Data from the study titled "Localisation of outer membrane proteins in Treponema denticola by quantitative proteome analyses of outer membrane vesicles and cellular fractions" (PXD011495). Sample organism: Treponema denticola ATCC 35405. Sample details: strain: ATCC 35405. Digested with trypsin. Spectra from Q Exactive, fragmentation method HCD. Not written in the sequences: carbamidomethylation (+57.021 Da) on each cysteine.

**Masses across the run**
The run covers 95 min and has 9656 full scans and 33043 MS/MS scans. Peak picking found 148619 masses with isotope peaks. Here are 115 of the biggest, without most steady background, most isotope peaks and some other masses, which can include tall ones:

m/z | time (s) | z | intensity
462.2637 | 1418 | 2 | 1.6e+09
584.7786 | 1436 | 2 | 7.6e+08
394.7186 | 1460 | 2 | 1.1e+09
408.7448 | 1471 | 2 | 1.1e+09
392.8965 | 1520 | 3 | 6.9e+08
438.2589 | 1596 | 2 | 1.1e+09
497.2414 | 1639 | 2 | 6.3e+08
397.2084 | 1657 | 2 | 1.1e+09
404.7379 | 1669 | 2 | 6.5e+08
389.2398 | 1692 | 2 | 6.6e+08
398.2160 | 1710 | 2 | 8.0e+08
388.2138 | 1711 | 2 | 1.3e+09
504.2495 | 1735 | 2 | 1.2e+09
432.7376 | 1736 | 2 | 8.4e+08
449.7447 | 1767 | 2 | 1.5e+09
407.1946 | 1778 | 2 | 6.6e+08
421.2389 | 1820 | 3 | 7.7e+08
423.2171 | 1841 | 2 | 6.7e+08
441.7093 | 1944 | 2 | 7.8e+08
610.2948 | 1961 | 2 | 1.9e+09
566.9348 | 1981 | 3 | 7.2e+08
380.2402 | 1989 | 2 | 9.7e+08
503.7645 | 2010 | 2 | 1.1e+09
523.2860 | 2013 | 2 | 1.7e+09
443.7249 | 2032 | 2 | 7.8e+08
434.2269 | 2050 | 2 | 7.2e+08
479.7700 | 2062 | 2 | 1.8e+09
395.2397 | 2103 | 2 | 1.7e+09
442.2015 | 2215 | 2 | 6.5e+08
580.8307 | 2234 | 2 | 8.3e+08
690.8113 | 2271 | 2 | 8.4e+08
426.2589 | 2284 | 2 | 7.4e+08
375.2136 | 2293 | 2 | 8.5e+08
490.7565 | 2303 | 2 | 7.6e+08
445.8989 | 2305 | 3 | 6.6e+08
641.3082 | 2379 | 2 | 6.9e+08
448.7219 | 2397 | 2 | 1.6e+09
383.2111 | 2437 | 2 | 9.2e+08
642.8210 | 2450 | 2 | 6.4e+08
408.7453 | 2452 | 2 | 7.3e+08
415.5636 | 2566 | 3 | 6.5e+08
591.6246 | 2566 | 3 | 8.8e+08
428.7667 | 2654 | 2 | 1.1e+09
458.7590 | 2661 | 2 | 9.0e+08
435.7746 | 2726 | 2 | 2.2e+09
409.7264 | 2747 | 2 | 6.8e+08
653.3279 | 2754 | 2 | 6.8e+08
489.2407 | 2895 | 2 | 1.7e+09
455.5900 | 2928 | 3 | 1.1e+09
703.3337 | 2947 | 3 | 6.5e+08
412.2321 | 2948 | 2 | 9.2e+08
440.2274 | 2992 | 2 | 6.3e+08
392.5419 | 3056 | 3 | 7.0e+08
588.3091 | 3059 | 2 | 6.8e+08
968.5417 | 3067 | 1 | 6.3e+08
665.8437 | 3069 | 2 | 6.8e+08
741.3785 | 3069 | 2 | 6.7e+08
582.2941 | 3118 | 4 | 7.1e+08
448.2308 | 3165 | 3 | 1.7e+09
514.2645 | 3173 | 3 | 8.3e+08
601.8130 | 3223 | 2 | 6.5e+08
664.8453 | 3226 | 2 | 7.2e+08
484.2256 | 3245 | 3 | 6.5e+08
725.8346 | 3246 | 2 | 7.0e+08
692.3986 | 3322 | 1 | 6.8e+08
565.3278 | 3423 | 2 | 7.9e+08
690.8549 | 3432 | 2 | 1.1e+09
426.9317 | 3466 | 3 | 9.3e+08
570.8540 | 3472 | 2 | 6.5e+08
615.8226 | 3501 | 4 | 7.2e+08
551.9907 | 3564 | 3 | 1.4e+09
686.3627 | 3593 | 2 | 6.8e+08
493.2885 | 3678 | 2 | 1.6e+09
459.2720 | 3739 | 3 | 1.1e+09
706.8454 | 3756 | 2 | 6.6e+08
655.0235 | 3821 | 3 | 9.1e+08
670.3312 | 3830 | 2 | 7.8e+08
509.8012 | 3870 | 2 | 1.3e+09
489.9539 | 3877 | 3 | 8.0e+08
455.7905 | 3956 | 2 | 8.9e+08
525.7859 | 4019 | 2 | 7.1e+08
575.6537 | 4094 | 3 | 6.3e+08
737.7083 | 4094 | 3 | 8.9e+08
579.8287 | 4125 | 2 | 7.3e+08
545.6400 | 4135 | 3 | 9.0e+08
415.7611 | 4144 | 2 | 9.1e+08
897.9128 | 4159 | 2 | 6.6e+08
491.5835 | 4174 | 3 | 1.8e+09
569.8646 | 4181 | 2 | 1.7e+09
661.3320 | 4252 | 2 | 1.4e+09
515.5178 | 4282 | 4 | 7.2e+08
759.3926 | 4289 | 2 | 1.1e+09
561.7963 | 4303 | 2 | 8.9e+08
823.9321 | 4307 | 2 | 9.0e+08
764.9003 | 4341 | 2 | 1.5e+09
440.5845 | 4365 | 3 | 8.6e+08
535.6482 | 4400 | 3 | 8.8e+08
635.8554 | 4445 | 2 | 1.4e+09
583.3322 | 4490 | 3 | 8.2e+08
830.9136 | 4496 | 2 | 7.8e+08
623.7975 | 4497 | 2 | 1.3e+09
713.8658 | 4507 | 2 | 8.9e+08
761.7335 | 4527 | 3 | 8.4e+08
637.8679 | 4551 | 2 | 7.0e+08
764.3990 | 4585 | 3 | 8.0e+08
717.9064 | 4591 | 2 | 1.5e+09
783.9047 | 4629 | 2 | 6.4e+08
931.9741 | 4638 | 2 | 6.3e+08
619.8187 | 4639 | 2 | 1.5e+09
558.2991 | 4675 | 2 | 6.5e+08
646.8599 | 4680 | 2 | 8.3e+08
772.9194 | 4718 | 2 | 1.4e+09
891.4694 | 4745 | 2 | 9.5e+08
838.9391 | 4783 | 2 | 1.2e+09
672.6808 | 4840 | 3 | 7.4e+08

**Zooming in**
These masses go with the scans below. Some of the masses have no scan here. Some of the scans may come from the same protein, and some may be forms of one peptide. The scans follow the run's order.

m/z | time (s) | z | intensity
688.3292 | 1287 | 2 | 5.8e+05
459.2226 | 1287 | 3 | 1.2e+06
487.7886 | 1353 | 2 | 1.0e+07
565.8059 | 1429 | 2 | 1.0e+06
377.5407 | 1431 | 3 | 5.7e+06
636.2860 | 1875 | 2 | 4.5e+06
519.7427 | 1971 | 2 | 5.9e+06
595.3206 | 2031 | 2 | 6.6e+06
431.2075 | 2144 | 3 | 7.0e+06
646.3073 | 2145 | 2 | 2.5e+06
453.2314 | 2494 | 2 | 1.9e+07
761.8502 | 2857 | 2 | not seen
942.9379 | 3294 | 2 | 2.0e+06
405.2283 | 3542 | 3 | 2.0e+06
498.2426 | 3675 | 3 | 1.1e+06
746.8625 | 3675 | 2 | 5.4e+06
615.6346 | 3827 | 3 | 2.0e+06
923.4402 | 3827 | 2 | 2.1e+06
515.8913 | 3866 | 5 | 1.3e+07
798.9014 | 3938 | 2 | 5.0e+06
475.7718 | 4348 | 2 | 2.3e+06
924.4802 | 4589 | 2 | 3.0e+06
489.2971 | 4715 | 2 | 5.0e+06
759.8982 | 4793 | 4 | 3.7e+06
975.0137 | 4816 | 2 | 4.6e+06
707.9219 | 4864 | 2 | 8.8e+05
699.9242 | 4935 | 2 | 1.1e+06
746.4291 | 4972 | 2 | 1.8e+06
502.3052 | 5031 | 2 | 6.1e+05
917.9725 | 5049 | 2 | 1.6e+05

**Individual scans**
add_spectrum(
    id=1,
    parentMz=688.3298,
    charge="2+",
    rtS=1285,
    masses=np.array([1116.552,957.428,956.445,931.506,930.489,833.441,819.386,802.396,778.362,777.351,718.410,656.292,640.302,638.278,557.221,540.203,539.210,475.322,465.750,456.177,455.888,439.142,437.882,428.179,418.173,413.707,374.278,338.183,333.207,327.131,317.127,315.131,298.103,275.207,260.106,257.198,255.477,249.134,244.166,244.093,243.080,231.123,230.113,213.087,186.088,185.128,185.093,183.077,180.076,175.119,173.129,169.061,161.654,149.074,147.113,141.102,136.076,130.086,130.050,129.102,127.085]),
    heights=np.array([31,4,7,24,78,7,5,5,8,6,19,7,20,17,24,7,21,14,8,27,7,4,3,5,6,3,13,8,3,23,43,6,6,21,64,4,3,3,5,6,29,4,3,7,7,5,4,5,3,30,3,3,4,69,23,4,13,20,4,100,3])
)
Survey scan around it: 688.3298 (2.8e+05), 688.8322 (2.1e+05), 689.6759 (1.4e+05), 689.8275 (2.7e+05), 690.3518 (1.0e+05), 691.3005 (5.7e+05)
Fragment assignments: 129.102 y1-H2O, 130.086 y1-NH3, 147.113 y1, 185.093 int(PD-CO), 186.088 int(QG), 213.087 int(PD), 243.080 b2-NH3, 244.093 int(NE), 257.198 y2-H2O, 260.106 b2, 275.207 y2, 315.131 int(QGE), 317.127 b3, 327.131 int(PDN), 374.278 y3, 465.750 y8^2, 475.322 y4, 557.221 int(PDNET), 656.292 int(PDNETV), 718.410 y6, 833.441 y7, 930.489 y8, 1116.552 y10
Interpretation: MQGEPDNETVKK
Assignment confidence: firm, 99%
Source protein: Conserved domain protein (TDE_2541, Q73JZ8)

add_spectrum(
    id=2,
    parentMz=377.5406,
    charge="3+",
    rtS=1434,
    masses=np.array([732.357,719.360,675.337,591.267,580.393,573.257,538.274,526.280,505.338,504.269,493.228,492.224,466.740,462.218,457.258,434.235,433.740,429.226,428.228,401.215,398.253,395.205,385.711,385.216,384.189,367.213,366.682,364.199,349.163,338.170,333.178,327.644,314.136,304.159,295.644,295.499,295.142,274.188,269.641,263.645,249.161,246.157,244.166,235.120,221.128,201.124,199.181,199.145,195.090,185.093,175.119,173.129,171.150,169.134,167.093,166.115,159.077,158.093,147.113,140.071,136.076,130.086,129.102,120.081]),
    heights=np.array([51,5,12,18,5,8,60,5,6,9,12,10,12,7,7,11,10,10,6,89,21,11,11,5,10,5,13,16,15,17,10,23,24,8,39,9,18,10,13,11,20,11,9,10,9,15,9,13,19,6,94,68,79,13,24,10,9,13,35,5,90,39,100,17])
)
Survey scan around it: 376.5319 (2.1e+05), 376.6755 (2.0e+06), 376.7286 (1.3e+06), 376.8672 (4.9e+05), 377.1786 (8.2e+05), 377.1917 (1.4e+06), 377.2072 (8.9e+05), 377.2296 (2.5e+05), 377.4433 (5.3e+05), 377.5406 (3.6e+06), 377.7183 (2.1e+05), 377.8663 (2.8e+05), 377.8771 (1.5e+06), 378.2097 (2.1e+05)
Fragment assignments: 158.093 y1-NH3, 171.150 a2, 175.119 y1, 199.145 b2, 269.641 y4^2, 304.159 y2, 338.170 y5^2, 366.682 y6^2, 384.189 y3-NH3, 395.205 int(SIGH), 401.215 y3, 466.740 y8^2, 538.274 y4, 675.337 y5, 732.357 y6
Interpretation: VVSIGHHPER
Assignment confidence: firm, 99%
Source protein: Cytidylyltransferase domain protein (TDE_1917, Q73LE8)

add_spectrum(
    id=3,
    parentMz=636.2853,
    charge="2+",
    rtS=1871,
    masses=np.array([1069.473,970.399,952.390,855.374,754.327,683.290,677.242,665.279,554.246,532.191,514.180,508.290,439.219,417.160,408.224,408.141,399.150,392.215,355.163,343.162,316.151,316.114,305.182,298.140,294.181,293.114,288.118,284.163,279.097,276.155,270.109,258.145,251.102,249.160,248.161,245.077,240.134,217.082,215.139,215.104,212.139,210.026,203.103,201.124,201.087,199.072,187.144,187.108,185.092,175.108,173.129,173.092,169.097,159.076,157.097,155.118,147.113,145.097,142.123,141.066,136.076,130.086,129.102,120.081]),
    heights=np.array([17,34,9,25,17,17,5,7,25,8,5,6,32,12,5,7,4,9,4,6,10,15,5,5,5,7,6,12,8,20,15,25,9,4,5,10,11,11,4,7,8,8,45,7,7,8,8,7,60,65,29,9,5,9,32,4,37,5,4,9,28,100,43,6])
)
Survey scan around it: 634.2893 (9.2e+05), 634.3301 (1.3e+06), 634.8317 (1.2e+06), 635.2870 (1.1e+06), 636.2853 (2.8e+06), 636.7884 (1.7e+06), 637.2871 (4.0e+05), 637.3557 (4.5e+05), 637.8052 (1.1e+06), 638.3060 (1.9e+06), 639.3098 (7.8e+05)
Fragment assignments: 129.102 y1-H2O, 130.086 y1-NH3, 136.076 Y immonium, 145.097 int(TA-CO), 147.113 y1, 173.092 int(TA), 173.129 int(TV-CO), 175.108 a2, 185.092 b2-H2O, 187.108 int(VD-CO), 199.072 int(DT-H2O), 201.087 int(AE), 201.124 int(TV), 203.103 b2, 215.104 int(VD), 217.082 int(DT), 245.077 int(ED), 251.102 int(DY-CO), 258.145 y2-H2O, 270.109 int(DTA-H2O), 276.155 y2, 279.097 int(DY), 284.163 b3-H2O, 288.118 int(DTA), 293.114 int(YE), 298.140 int(TVD-H2O), 316.114 int(AED), 316.151 int(TVD), 408.141 int(EDY), 417.160 int(DTAE), 439.219 y3, 554.246 y4, 665.279 y5-H2O, 683.290 y5, 754.327 y6, 855.374 y7, 952.390 y8-H2O, 970.399 y8, 1069.473 y9
Interpretation: TTVDTAEDYEK
Assignment confidence: firm, 99%
Source protein: Cytidylyltransferase domain protein (TDE_1917, Q73LE8)

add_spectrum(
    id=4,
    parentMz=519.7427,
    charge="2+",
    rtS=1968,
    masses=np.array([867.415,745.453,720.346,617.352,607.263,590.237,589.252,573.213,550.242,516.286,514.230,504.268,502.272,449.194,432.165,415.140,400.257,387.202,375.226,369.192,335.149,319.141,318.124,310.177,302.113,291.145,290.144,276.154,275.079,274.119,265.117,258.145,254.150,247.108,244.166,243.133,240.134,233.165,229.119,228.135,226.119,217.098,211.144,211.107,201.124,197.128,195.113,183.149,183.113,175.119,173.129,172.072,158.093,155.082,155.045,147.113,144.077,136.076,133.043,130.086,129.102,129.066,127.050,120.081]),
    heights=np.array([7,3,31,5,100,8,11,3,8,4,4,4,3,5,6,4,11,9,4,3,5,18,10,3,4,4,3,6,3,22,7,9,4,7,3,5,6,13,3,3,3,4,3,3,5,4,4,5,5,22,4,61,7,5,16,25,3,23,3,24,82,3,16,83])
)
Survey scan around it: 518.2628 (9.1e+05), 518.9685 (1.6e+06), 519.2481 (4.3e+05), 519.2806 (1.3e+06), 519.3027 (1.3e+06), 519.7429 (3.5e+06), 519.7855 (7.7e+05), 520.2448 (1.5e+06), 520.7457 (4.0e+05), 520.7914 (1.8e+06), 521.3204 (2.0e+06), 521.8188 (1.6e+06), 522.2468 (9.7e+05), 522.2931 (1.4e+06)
Fragment assignments: 120.081 F immonium, 133.043 C(cam) immonium, 144.077 a2, 155.045 b2-NH3, 158.093 y1-NH3, 172.072 b2, 175.119 y1, 275.079 int(NC), 291.145 a3, 302.113 b3-NH3, 318.124 y2-NH3, 319.141 b3, 335.149 y2, 432.165 y3-NH3, 449.194 y3, 550.242 y4, 589.252 y5-H2O, 590.237 y5-NH3, 607.263 y5, 720.346 y6, 867.415 y7
Interpretation: GNFIGTNCR
Assignment confidence: firm, 99%
Source protein: Lipoprotein, putative (TDE_2775, Q73J02)

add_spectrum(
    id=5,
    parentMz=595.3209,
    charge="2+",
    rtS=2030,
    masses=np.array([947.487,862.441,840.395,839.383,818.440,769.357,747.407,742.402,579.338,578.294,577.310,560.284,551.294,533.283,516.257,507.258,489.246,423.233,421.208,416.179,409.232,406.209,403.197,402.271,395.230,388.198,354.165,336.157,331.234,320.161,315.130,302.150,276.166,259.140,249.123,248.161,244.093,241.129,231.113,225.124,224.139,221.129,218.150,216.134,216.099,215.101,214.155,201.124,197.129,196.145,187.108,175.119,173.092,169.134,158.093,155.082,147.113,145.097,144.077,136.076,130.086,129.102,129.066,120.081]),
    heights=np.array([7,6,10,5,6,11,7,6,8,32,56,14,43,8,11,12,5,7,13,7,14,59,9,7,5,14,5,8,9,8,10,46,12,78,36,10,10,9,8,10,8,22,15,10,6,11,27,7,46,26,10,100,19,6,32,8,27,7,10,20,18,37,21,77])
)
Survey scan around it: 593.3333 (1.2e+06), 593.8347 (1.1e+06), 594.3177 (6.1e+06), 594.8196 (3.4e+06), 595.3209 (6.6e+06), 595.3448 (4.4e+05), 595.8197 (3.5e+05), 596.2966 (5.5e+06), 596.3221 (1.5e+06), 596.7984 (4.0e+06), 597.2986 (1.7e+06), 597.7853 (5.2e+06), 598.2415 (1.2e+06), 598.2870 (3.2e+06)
Fragment assignments: 129.102 y1-H2O, 130.086 y1-NH3, 147.113 y1, 201.124 y2-NH3, 214.155 a2, 218.150 y2, 224.139 b2-H2O, 225.124 b2-NH3, 331.234 y3, 354.165 b3-NH3, 402.271 y4, 839.383 b8-H2O
Interpretation: QIEATNEALAK selected as M+2
Assignment confidence: good, 90%
Source protein: Adenylate/guanylate cyclase catalytic domain protein (TDE_0155, Q73RD4)

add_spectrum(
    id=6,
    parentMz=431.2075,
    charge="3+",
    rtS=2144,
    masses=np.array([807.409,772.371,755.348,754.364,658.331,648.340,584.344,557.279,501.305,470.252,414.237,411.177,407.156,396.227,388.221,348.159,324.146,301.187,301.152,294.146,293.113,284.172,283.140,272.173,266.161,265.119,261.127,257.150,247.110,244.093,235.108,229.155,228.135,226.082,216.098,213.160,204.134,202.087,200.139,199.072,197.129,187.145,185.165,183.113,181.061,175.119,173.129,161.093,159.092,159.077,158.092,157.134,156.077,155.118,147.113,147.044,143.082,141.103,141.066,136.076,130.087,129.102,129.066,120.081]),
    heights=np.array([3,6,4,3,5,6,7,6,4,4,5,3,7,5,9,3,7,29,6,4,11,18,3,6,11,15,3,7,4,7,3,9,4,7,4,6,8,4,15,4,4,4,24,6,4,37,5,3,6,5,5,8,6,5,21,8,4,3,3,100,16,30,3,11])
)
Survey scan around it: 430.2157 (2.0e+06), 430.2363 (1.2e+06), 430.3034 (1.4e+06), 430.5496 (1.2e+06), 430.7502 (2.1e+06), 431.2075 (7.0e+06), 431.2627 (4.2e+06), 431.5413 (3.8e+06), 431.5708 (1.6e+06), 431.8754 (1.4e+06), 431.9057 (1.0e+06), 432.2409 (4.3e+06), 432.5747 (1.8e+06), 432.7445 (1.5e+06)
Fragment assignments: 129.102 y1-H2O, 130.087 y1-NH3, 136.076 Y immonium, 147.113 y1, 159.092 W immonium, 265.119 a2, 266.161 y2-H2O, 284.172 y2, 293.113 b2, 407.156 b3, 411.177 int(SWH), 470.252 y3, 557.279 y4, 658.331 y5, 754.364 y6-H2O, 755.348 y6-NH3, 772.371 y6
Interpretation: YENINTSWHK
Assignment confidence: firm, 99%
Source protein: Adenylate/guanylate cyclase catalytic domain protein (TDE_0155, Q73RD4)

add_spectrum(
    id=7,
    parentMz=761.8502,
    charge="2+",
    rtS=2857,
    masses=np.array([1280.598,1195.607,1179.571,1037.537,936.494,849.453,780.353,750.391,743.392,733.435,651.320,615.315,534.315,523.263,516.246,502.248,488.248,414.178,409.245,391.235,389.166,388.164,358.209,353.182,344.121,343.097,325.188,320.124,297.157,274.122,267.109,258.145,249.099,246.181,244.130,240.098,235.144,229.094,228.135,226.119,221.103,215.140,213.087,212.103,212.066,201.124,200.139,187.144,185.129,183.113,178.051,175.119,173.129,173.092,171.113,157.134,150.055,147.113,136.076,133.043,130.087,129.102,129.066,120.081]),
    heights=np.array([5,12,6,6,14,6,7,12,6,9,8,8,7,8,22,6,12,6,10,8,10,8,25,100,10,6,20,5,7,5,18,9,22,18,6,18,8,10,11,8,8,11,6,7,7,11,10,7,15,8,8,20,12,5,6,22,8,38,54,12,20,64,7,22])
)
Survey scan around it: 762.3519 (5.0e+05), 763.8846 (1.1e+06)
Fragment assignments: 120.081 F immonium, 129.102 y1-H2O, 130.087 y1-NH3, 147.113 y1, 200.139 y2-H2O, 201.124 y2-NH3, 249.099 b2-H2O, 267.109 b2, 414.178 b3, 780.353 y7
Interpretation: EHFTNIGFDENAK selected as M+1
Assignment confidence: tentative, 55%
Next best: EHFTN(+0.98)IGFDENAK, speculative, 10%
Source protein: Lipoprotein, putative (TDE_2775, Q73J02), if the peptide is right

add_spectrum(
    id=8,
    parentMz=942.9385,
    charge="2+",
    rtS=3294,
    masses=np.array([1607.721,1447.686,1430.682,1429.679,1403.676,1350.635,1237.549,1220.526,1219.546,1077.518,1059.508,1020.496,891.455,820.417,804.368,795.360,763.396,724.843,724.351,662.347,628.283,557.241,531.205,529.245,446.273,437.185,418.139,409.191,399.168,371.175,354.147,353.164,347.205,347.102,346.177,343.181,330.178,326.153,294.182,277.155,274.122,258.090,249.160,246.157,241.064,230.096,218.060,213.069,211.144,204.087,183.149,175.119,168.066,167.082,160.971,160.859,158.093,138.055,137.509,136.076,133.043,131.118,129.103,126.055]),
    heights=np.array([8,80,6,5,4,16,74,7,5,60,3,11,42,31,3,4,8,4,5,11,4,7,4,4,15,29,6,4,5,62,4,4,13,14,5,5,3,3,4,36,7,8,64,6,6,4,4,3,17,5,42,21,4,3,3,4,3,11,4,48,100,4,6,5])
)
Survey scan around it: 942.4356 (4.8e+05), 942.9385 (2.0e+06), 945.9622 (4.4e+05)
Fragment assignments: 133.043 C(cam) immonium, 136.076 Y immonium, 158.093 y1-NH3, 175.119 y1, 183.149 int(PI-CO), 211.144 int(PI), 218.060 int(CG), 230.096 int(CP-CO), 246.157 y2, 249.160 a2, 258.090 int(CP), 274.122 int(LC), 277.155 b2, 330.178 y3-NH3, 347.102 int(CGE), 347.205 y3, 371.175 int(LCP), 409.191 a3, 418.139 int(CGEA), 437.185 b3, 446.273 y4, 531.205 int(CPIC), 557.241 int(PICGE), 662.347 y6, 724.351 y14^2, 763.396 y7, 795.360 y15-H2O^2, 804.368 y15^2, 820.417 y8, 891.455 y9, 1020.496 y10, 1059.508 y11-H2O, 1077.518 y11, 1219.546 y12-H2O, 1220.526 y12-NH3, 1237.549 y12, 1350.635 y13, 1429.679 y14-H2O, 1430.682 y14-H2O M+1, 1447.686 y14, 1607.721 y15
Interpretation: YLCPICGEAGTSEVTAR selected as M+1
Assignment confidence: firm, 99%
Source protein: Cytidylyltransferase domain protein (TDE_1917, Q73LE8)

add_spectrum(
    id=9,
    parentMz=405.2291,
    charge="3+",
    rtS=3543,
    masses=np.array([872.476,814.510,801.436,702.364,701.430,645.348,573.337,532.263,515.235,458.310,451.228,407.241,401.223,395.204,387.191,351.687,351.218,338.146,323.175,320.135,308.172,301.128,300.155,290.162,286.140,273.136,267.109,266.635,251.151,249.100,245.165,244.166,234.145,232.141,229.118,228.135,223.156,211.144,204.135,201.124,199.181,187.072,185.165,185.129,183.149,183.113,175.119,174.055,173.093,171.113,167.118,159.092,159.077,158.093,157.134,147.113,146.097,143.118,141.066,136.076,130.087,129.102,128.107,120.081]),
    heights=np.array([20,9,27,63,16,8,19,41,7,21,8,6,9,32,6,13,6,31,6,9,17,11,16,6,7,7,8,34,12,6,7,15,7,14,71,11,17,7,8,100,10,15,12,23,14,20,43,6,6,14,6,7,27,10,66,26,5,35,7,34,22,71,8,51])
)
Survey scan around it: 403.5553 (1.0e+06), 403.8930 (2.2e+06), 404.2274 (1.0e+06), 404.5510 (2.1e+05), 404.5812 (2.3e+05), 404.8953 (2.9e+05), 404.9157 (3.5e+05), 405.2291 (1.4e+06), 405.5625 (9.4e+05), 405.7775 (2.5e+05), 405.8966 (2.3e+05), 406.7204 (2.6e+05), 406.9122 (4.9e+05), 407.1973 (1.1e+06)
Fragment assignments: 136.076 Y immonium, 143.118 int(AV-CO), 157.134 int(LA-CO), 158.093 y1-NH3, 171.113 int(AV), 175.119 y1, 185.129 int(LA), 201.124 a2, 223.156 int(IH-CO), 228.135 int(AVG), 229.118 b2, 232.141 y2, 251.151 int(IH), 266.635 y4^2, 273.136 int(HY-CO), 300.155 int(DLA), 301.128 int(HY), 308.172 int(GIH), 323.175 y5^2, 351.687 y6^2, 395.204 y3, 401.223 y7^2, 407.241 int(VGIH), 515.235 y4-NH3, 532.263 y4, 645.348 y5, 702.364 y6, 801.436 y7, 872.476 y8
Interpretation: IDLAVGIHYGR
Assignment confidence: firm, 99%
Source protein: Adenylate/guanylate cyclase catalytic domain protein (TDE_0155, Q73RD4)

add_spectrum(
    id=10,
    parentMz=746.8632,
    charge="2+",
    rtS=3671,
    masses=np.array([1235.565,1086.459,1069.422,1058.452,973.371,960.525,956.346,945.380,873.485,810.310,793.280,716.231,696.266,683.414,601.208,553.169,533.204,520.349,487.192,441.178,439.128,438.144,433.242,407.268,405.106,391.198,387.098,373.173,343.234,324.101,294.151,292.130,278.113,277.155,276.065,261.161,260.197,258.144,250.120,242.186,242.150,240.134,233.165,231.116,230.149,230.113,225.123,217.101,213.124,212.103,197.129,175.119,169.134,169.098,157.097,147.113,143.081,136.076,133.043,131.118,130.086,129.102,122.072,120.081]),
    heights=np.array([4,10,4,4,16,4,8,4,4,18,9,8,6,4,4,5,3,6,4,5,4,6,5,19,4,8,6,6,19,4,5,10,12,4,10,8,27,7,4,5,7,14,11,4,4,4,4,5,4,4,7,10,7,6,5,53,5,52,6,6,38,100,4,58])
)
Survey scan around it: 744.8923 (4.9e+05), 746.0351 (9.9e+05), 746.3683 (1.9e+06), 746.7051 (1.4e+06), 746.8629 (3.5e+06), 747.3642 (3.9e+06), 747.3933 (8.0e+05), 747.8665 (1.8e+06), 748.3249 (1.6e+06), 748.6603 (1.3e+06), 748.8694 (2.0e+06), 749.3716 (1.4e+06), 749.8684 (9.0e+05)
Fragment assignments: 120.081 F immonium, 129.102 y1-H2O, 130.086 y1-NH3, 133.043 C(cam) immonium, 136.076 Y immonium, 147.113 y1, 230.149 a2, 233.165 int(LF-CO), 240.134 b2-H2O, 242.186 y2-H2O, 250.120 int(YN-CO), 258.144 b2, 260.197 y2, 261.161 int(LF), 276.065 int(DC), 277.155 int(YL), 278.113 int(YN), 324.101 int(CY), 373.173 b3, 387.098 int(EDC-H2O), 391.198 int(NYL), 405.106 int(EDC), 407.268 y3, 438.144 int(CYN), 439.128 int(DCY), 441.178 int(YNY), 487.192 b7^2, 520.349 y4, 533.204 b4, 553.169 int(DCYN), 601.208 int(CYNY), 683.414 y5, 696.266 b5, 793.280 b6-NH3, 810.310 b6, 945.380 a7, 956.346 b7-NH3, 960.525 y7, 973.371 b7, 1086.459 b8
Interpretation: KEDCYNYLFLK
Assignment confidence: firm, 99%
Source protein: Lipoprotein, putative (TDE_2775, Q73J02)

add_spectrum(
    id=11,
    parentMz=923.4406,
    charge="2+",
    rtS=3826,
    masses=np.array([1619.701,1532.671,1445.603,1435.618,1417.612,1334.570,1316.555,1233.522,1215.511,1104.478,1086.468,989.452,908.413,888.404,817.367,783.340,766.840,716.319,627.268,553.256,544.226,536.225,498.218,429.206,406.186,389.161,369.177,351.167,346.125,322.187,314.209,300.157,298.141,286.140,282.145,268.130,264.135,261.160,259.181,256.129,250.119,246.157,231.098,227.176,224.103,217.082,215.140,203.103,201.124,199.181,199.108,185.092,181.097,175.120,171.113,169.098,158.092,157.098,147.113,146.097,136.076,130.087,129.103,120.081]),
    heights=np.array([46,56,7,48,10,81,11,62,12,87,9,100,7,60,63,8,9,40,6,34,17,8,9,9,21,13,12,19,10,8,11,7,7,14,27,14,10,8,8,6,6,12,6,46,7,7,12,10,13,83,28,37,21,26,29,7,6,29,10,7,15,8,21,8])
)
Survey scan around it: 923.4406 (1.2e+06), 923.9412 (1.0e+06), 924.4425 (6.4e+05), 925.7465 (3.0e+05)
Fragment assignments: 120.081 F immonium, 129.103 y1-H2O, 130.087 y1-NH3, 147.113 y1, 215.140 a2, 908.413 y8
Interpretation: ELPAEHFILACDTNSK selected as M+1
Assignment confidence: speculative, 25%
Next best: LQPACSNPLTLDECAR selected as M+1, speculative, 10%; ELPAEHFILACDTN(+0.98)SK, speculative, 10%
Source protein: Cytidylyltransferase domain protein (TDE_1917, Q73LE8), if the peptide is right

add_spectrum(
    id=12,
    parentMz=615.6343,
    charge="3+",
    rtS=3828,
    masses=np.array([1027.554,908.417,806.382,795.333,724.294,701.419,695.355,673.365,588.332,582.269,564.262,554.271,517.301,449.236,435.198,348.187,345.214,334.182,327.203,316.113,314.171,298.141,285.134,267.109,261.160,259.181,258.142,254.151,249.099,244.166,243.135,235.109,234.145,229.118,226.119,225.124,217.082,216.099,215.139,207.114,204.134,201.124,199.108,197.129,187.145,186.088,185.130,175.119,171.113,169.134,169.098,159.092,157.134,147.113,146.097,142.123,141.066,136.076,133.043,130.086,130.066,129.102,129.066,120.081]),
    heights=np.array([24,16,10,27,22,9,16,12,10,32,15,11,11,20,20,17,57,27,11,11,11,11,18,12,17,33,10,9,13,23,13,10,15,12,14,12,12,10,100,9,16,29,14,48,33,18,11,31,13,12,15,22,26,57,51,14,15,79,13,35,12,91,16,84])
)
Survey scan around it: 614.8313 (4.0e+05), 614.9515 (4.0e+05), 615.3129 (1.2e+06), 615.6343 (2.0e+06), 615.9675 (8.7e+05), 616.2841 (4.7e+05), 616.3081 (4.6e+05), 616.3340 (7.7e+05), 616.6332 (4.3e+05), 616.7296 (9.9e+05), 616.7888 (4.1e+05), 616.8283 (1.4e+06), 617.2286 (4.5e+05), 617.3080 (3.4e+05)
Fragment assignments: 120.081 F immonium, 129.102 y1-H2O, 130.086 y1-NH3, 133.043 C(cam) immonium, 147.113 y1, 215.139 a2, 225.124 y4^2, 234.145 y2, 243.135 b2, 298.141 int(PAE), 348.187 y3, 435.198 int(PAEH), 449.236 y4, 564.262 y5, 582.269 int(PAEHF), 695.355 int(PAEHFI), 724.294 y6, 795.333 y7, 806.382 b14^2, 908.417 y8
Interpretation: ELPAEHFILACDTNSK
Assignment confidence: firm, 99%
Source protein: Cytidylyltransferase domain protein (TDE_1917, Q73LE8)

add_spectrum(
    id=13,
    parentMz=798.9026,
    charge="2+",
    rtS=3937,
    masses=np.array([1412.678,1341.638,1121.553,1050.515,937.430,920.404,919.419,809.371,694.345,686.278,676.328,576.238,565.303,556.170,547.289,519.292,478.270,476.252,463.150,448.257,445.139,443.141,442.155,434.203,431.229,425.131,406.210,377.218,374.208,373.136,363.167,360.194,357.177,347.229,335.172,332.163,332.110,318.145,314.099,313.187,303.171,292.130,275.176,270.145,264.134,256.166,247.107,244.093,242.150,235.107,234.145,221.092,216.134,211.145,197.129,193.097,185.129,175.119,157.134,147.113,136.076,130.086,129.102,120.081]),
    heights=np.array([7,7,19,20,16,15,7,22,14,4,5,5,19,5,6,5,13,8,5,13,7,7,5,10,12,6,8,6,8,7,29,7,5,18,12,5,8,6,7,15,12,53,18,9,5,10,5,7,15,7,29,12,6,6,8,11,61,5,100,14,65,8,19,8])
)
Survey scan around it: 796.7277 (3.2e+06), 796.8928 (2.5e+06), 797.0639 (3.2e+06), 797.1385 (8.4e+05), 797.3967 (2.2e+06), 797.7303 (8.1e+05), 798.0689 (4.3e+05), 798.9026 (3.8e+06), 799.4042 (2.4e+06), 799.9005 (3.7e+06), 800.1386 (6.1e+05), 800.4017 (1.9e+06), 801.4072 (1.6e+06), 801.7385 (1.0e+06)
Fragment assignments: 129.102 y1-H2O, 130.086 y1-NH3, 136.076 Y immonium, 147.113 y1, 157.134 a2, 185.129 b2, 193.097 int(GY-CO), 216.134 y2-H2O, 221.092 int(GY), 234.145 y2, 235.107 int(YA), 242.150 int(LQ), 244.093 int(QD), 256.166 b3, 292.130 int(AGY), 313.187 b4, 314.099 int(DES-H2O), 332.110 int(DES), 332.163 int(SML), 347.229 y3, 357.177 int(LQD), 363.167 int(AGYA), 373.136 int(QDE), 448.257 a5, 463.150 int(DESM), 476.252 b5, 478.270 y4, 519.292 a6, 547.289 b6, 565.303 y5, 676.328 y6-H2O, 694.345 y6, 809.371 y7, 919.419 y8-H2O, 920.404 y8-NH3, 937.430 y8, 1050.515 y9, 1121.553 y10, 1341.638 y12, 1412.678 y13
Interpretation: AIAGYALQDESMLSK
Assignment confidence: firm, 99%
Source protein: TPM domain-containing protein (TDE_2527, Q73JW0)

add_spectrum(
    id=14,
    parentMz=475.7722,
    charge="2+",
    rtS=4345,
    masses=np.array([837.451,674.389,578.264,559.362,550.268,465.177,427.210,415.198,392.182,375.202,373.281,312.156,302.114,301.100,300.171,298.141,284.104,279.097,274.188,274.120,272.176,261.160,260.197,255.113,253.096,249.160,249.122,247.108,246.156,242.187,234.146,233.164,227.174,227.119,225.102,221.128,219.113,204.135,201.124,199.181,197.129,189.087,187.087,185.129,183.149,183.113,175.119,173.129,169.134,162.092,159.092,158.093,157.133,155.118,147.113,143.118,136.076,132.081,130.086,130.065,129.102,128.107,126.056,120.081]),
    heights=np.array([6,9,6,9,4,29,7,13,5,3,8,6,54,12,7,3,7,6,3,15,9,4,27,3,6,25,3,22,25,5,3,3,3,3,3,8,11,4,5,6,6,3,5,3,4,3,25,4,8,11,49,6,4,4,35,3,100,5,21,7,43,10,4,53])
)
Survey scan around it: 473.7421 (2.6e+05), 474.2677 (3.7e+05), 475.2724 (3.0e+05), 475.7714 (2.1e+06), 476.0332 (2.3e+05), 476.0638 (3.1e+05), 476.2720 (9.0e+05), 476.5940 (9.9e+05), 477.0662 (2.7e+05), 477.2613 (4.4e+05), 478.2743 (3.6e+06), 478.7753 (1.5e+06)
Fragment assignments: 129.102 y1-H2O, 130.086 y1-NH3, 136.076 Y immonium, 147.113 y1, 159.092 W immonium, 242.187 y2-H2O, 249.160 a2, 260.197 y2, 373.281 y3, 392.182 b3, 415.198 int(DWI), 465.177 int(YDW), 550.268 a4, 559.362 y4, 578.264 b4, 674.389 y5, 837.451 y6
Interpretation: LYDWIIK
Assignment confidence: firm, 99%
Source protein: Conserved domain protein (TDE_2541, Q73JZ8)

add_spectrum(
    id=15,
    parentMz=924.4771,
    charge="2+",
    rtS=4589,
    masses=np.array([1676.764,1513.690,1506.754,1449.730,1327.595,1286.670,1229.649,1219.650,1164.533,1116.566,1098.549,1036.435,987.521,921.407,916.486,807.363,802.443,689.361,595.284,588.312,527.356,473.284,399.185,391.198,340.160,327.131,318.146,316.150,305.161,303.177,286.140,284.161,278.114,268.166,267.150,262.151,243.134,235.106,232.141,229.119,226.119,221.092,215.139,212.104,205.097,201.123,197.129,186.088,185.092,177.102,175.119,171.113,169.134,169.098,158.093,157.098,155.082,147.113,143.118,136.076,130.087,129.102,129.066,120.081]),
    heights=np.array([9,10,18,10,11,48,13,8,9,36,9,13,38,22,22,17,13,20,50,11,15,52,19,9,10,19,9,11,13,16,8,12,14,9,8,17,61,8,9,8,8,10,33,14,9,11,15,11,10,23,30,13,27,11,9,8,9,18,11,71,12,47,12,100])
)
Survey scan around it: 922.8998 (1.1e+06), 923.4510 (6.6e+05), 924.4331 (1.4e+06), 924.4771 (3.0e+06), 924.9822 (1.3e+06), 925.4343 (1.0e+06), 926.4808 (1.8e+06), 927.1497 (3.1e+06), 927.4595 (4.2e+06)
Fragment assignments: 129.066 int(AG), 129.102 int(VG-CO), 136.076 Y immonium, 143.118 int(GL-CO), 157.098 int(VG), 158.093 y1-NH3, 171.113 int(GL), 175.119 y1, 186.088 int(AN), 201.123 int(EV-CO), 215.139 a2, 221.092 int(GY), 229.119 int(EV), 232.141 y2, 243.134 b2, 278.114 int(GYG), 286.140 int(EVG), 303.177 y3, 391.198 int(GYGL), 473.284 y5, 588.312 y6, 689.361 y7, 802.443 y8, 916.486 y9, 987.521 y10, 1098.549 y11-H2O, 1116.566 y11, 1229.649 y12, 1286.670 y13, 1449.730 y14, 1506.754 y15
Interpretation: IEVGYGLEANLTDAVAGR
Assignment confidence: firm, 99%
Source protein: TPM domain-containing protein (TDE_2527, Q73JW0)

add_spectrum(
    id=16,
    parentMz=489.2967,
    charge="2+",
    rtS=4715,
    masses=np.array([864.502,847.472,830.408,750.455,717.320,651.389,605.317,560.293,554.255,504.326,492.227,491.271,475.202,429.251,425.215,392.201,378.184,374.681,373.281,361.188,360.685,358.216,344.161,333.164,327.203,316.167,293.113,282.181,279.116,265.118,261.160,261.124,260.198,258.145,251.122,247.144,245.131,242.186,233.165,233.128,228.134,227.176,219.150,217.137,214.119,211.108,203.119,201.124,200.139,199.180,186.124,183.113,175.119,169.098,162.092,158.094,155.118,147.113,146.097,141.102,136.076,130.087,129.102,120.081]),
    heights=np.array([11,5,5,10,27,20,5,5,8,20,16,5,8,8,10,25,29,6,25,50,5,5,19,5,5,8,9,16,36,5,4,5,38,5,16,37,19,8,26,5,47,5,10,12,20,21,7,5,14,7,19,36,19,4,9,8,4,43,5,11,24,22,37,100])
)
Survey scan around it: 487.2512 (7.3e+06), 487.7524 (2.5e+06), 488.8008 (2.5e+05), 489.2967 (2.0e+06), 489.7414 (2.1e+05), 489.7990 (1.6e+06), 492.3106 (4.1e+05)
Fragment assignments: 120.081 F immonium, 129.102 y1-H2O, 130.087 y1-NH3, 147.113 y1, 200.139 a2, 211.108 b2-NH3, 228.134 b2, 242.186 y2-H2O, 260.198 y2, 327.203 b3, 358.216 int(MLL), 361.188 int(NVF), 373.281 y3, 378.184 int(VFM), 392.201 int(FML), 491.271 int(VFML), 492.227 int(NVFM), 504.326 y4, 605.317 b5, 651.389 y5, 750.455 y6, 847.472 y7-NH3, 864.502 y7
Interpretation: INVFMLLK
Assignment confidence: firm, 99%
Source protein: Lipoprotein, putative (TDE_2775, Q73J02)

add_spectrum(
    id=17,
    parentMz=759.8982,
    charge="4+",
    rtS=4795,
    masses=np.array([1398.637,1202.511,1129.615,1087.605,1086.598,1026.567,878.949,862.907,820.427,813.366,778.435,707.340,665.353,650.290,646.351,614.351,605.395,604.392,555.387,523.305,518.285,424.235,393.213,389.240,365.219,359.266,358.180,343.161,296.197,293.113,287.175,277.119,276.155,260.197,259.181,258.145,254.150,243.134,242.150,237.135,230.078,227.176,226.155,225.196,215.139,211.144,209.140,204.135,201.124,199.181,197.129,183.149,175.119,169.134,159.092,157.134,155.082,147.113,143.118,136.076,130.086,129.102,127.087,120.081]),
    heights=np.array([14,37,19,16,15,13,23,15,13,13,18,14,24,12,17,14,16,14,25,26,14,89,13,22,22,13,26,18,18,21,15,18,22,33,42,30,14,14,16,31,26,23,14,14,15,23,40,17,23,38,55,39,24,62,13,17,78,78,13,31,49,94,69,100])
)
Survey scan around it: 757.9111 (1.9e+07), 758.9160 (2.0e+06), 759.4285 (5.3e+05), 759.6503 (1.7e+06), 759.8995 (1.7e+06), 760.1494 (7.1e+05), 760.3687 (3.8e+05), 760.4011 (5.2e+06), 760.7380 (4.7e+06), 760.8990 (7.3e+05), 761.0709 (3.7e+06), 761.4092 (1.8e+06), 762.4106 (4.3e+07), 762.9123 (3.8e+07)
Fragment assignments: 120.081 F immonium, 127.087 a2, 129.102 y1-H2O, 130.086 y1-NH3, 147.113 y1, 155.082 b2, 226.155 a3, 242.150 int(LAG), 254.150 b3, 258.145 y2-H2O, 276.155 y2, 343.161 int(NDL), 389.240 y3, 518.285 y4, 665.353 y5, 707.340 b8-NH3, 778.435 y6, 820.427 y13^2
Interpretation: GPVNDLAGILSDDKKTEIENFLFEIEK selected as M+2
Assignment confidence: good, 85%
Source protein: TPM domain-containing protein (TDE_2527, Q73JW0)

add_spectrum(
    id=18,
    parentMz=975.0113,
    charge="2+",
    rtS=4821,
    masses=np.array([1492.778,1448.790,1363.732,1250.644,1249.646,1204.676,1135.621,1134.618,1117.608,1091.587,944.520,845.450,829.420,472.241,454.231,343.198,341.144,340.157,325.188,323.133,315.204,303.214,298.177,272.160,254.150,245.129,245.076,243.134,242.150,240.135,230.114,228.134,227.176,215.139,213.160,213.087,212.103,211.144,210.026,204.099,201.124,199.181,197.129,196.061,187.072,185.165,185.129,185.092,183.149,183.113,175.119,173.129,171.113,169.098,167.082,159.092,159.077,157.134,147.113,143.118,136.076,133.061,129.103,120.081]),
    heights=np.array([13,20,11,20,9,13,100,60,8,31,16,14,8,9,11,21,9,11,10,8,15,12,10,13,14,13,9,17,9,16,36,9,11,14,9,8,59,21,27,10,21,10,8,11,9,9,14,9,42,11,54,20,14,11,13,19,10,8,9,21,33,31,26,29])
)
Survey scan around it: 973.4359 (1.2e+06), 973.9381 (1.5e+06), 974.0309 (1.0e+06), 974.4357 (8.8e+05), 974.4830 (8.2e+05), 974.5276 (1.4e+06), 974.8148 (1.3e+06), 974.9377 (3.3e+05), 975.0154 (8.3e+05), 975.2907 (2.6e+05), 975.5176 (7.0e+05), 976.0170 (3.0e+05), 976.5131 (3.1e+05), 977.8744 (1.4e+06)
Fragment assignments: 120.081 F immonium, 173.129 a2, 175.119 y1, 183.113 b2-H2O, 201.124 b2, 254.150 b3-H2O, 272.160 b3, 845.450 y8, 944.520 y9, 1091.587 y10, 1204.676 y11, 1448.790 y13
Interpretation: VTADNPFLFVQAAEASIR
Assignment confidence: good, 90%
Source protein: Cytidylyltransferase domain protein (TDE_1917, Q73LE8)

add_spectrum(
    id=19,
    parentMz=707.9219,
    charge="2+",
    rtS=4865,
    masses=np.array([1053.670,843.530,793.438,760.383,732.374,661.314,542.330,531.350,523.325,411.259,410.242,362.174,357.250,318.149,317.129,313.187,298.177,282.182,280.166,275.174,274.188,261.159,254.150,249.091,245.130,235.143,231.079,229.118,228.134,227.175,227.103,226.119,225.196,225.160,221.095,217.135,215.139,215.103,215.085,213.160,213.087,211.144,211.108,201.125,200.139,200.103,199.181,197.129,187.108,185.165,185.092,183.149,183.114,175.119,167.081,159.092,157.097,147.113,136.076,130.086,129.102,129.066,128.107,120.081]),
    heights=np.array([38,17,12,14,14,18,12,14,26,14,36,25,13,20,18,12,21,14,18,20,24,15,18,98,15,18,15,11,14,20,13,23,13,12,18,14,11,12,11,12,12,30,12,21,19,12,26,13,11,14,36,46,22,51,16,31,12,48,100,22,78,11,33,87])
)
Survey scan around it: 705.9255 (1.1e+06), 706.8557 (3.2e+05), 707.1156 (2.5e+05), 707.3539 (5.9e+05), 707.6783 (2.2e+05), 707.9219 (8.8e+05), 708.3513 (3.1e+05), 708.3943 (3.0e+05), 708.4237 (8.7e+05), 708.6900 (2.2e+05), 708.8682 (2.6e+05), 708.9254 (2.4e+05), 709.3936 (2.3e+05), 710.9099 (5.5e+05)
Fragment assignments: 129.102 y1-H2O, 130.086 y1-NH3, 147.113 y1, 185.092 b2-CH4SO, 221.095 a2, 231.079 b2-H2O, 249.091 b2, 298.177 b3-CH4SO, 362.174 b3, 531.350 y5, 843.530 y8, 1053.670 y10
Interpretation: M(+15.99)TLPIAQILASLK
Assignment confidence: good, 90%
Source protein: Cytidylyltransferase domain protein (TDE_1917, Q73LE8)

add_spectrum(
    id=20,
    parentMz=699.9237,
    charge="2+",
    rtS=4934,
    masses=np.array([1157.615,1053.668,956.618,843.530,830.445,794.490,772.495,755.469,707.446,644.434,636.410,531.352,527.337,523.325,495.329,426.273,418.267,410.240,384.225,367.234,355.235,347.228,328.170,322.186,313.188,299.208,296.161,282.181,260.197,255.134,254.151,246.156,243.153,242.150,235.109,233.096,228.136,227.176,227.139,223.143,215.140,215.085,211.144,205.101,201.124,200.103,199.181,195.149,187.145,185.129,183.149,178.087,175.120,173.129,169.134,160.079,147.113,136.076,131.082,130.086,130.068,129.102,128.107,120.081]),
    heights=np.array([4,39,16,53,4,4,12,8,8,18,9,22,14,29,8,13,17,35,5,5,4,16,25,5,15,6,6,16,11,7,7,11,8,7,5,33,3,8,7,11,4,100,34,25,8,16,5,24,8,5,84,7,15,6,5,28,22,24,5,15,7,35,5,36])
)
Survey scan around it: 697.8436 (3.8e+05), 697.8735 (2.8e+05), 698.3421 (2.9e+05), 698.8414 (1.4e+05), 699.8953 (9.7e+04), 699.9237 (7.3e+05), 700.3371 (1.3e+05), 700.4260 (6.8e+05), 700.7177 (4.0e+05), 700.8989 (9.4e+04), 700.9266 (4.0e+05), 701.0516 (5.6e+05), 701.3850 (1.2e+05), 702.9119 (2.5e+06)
Relative to scan 19, the neutral mass is about 16.00 Da lighter. Shared peaks include scan 19's y1, y5, y8 and y10. Moved by the same mass: that scan's b2 to 233.096.
Fragment assignments: 129.102 y1-H2O, 130.086 y1-NH3, 147.113 y1, 173.129 int(SL-CO), 183.149 int(LP-CO), 185.129 int(IA), 187.145 int(TL-CO), 199.181 int(IL-CO), 200.103 int(AQ), 201.124 int(SL), 205.101 a2, 211.144 int(LP), 215.085 b2-H2O, 215.140 int(TL), 227.176 int(IL), 233.096 b2, 242.150 int(QI), 260.197 y2, 282.181 int(PIA), 313.188 int(IAQ), 328.170 b3-H2O, 347.228 y3, 355.235 int(QIL), 410.240 int(PIAQ), 418.267 y4, 426.273 int(IAQI), 523.325 int(PIAQI), 527.337 y10^2, 531.352 y5, 636.410 int(PIAQIL), 644.434 y6, 755.469 y7-NH3, 772.495 y7, 843.530 y8, 956.618 y9, 1053.668 y10
Interpretation: MTLPIAQILASLK
Assignment confidence: firm, 99%
Source protein: Cytidylyltransferase domain protein (TDE_1917, Q73LE8)

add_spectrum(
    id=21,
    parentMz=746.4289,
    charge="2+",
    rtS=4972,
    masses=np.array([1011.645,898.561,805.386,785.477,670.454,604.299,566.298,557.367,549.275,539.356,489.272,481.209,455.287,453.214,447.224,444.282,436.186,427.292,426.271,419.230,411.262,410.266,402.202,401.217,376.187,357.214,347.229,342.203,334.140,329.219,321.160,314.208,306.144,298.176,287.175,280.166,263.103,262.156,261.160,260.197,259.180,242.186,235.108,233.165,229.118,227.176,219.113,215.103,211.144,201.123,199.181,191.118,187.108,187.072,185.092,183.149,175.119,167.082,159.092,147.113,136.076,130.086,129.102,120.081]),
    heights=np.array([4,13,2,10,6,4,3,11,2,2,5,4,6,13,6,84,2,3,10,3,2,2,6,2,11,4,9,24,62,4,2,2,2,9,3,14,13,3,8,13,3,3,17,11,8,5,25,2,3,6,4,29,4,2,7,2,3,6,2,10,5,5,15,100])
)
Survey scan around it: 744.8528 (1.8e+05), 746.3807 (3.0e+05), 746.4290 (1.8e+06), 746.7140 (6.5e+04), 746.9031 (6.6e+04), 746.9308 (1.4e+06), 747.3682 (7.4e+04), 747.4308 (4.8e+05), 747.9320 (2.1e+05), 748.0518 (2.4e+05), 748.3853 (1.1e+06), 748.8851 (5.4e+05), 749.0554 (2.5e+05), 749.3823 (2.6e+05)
Fragment assignments: 120.081 F immonium, 129.102 y1-H2O, 130.086 y1-NH3, 147.113 y1, 167.082 int(PS-H2O), 183.149 int(LP-CO), 185.092 int(PS), 187.072 int(AD), 191.118 a2, 199.181 int(IL-CO), 201.123 int(SL), 211.144 int(LP), 219.113 b2, 227.176 int(IL), 229.118 int(LD), 233.165 int(FI-CO), 235.108 int(DF-CO), 242.186 y2-H2O, 260.197 y2, 261.160 int(FI), 263.103 int(DF), 280.166 int(LPS-H2O), 298.176 int(LPS), 306.144 a3, 329.219 y3-H2O, 334.140 b3, 342.203 int(ILD), 347.229 y3, 376.187 int(DFI), 411.262 int(ILPS), 426.271 y4-H2O, 444.282 y4, 447.224 int(ADFI), 453.214 a4, 455.287 int(ILDI), 481.209 b4, 489.272 int(DFIL), 539.356 y5-H2O, 557.367 y5, 670.454 y6, 785.477 y7, 898.561 y8, 1011.645 y9
Interpretation: FADFILDILPSLK
Assignment confidence: firm, 99%
Source protein: Cytidylyltransferase domain protein (TDE_1917, Q73LE8)

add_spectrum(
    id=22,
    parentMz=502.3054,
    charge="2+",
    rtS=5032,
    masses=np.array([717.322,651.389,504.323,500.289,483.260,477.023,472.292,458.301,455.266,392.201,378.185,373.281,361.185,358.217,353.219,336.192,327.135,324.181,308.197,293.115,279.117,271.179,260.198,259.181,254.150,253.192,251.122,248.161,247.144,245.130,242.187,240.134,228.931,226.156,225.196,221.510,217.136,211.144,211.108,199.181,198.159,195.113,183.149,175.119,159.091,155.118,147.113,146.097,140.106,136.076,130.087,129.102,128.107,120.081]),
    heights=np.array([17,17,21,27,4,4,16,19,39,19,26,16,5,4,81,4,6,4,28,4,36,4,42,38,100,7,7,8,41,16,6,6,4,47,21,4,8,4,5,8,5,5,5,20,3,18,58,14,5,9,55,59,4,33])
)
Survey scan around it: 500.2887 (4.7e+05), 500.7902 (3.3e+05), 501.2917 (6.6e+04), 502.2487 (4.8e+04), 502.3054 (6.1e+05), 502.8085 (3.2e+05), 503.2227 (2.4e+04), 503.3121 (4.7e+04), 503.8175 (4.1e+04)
Against scan 16, the neutral mass is about 26.02 Da heavier. Shared peaks include that scan's y1, y2, y3, y4 and y5. Moved by the same mass: scan 16's b2 to 254.150, b3 to 353.219.
Fragment assignments: 120.081 F immonium, 129.102 y1-H2O, 130.087 y1-NH3, 140.106 b1, 147.113 y1, 217.136 int(ML-CO), 226.156 a2, 242.187 y2-H2O, 245.130 int(ML), 247.144 int(VF), 251.122 int(FM-CO), 254.150 b2, 260.198 y2, 279.117 int(FM), 336.192 b3-NH3, 353.219 b3, 358.217 int(MLL), 361.185 int(NVF), 373.281 y3, 378.185 int(VFM), 392.201 int(FML), 472.292 a4, 483.260 b4-NH3, 500.289 b4, 504.323 y4, 651.389 y5
Interpretation: (+26.02)-INVFMLLK
Assignment confidence: good, 90%
Source protein: Lipoprotein, putative (TDE_2775, Q73J02)

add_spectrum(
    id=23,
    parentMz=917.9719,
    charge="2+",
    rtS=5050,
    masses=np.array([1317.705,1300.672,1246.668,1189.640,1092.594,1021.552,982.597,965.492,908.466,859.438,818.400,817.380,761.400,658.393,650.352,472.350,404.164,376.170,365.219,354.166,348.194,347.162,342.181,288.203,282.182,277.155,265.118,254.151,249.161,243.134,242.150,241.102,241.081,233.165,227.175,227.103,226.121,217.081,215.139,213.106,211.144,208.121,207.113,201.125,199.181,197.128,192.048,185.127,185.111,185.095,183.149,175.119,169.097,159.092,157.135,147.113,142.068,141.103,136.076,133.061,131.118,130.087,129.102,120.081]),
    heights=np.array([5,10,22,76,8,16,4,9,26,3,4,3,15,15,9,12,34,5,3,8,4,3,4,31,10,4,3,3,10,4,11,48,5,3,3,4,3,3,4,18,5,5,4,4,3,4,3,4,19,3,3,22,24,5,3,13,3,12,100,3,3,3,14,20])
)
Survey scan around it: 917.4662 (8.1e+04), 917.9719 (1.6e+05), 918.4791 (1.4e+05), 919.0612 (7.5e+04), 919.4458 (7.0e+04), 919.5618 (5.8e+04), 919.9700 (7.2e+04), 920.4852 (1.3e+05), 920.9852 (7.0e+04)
Fragment assignments: none made
Interpretation: not identified

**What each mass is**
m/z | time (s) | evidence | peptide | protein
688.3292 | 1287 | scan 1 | MQGEPDNETVKK | Conserved domain protein (Q73JZ8)
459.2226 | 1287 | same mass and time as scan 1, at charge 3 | MQGEPDNETVKK | Conserved domain protein (Q73JZ8)
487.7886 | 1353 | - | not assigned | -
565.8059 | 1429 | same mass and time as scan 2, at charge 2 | VVSIGHHPER | Cytidylyltransferase domain protein (Q73LE8)
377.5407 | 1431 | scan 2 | VVSIGHHPER | Cytidylyltransferase domain protein (Q73LE8)
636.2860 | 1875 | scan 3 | TTVDTAEDYEK | Cytidylyltransferase domain protein (Q73LE8)
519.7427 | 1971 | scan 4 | GNFIGTNCR | Lipoprotein, putative (Q73J02)
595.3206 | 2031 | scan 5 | QIEATNEALAK selected as M+2 | Adenylate/guanylate cyclase catalytic domain protein (Q73RD4)
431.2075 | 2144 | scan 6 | YENINTSWHK | Adenylate/guanylate cyclase catalytic domain protein (Q73RD4)
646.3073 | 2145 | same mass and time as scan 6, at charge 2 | YENINTSWHK | Adenylate/guanylate cyclase catalytic domain protein (Q73RD4)
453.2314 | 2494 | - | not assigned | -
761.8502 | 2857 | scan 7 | EHFTNIGFDENAK selected as M+1 (uncertain) | Lipoprotein, putative (Q73J02), if the peptide is right
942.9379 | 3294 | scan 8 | YLCPICGEAGTSEVTAR selected as M+1 | Cytidylyltransferase domain protein (Q73LE8)
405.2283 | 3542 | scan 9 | IDLAVGIHYGR | Adenylate/guanylate cyclase catalytic domain protein (Q73RD4)
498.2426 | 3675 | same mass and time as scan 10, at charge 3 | KEDCYNYLFLK | Lipoprotein, putative (Q73J02)
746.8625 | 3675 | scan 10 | KEDCYNYLFLK | Lipoprotein, putative (Q73J02)
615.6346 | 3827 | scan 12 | ELPAEHFILACDTNSK | Cytidylyltransferase domain protein (Q73LE8)
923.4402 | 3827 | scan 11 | ELPAEHFILACDTNSK selected as M+1 (only a guess) | Cytidylyltransferase domain protein (Q73LE8), if the peptide is right
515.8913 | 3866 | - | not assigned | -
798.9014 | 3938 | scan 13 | AIAGYALQDESMLSK | TPM domain-containing protein (Q73JW0)
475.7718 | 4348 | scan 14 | LYDWIIK | Conserved domain protein (Q73JZ8)
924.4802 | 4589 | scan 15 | IEVGYGLEANLTDAVAGR | TPM domain-containing protein (Q73JW0)
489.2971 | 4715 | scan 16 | INVFMLLK | Lipoprotein, putative (Q73J02)
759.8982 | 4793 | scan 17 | GPVNDLAGILSDDKKTEIENFLFEIEK selected as M+2 | TPM domain-containing protein (Q73JW0)
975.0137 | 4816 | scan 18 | VTADNPFLFVQAAEASIR | Cytidylyltransferase domain protein (Q73LE8)
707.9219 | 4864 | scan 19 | M(+15.99)TLPIAQILASLK | Cytidylyltransferase domain protein (Q73LE8)
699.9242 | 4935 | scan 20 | MTLPIAQILASLK | Cytidylyltransferase domain protein (Q73LE8)
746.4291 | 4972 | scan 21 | FADFILDILPSLK | Cytidylyltransferase domain protein (Q73LE8)
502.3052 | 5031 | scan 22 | (+26.02)-INVFMLLK | Lipoprotein, putative (Q73J02)
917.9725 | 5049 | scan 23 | not assigned | -

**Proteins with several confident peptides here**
- Scans 1 and 14: 2 peptides of Conserved domain protein (TDE_2541, Q73JZ8). These scans cover residues 254-260 and 276-287 of its 314 residues.
- Scans 2, 3, 8, 12, 18, 19, 20 and 21: 7 peptides of Cytidylyltransferase domain protein (TDE_1917, Q73LE8). These scans cover residues 44-59, 107-124, 199-209, 342-354, 419-431, 557-573 and 819-828 of its 876 residues. Scan 11 may belong here too.
- Scans 4, 10, 16 and 22: 3 peptides of Lipoprotein, putative (TDE_2775, Q73J02). These scans cover residues 108-124 and 246-256 of its 284 residues. Scan 7 may belong here too.
- Scans 5, 6 and 9: 3 peptides of Adenylate/guanylate cyclase catalytic domain protein (TDE_0155, Q73RD4). These scans cover residues 70-79, 406-416 and 532-542 of its 623 residues.
- Scans 13, 15 and 17: 3 peptides of TPM domain-containing protein (TDE_2527, Q73JW0). These scans cover residues 29-55, 109-126 and 151-165 of its 256 residues.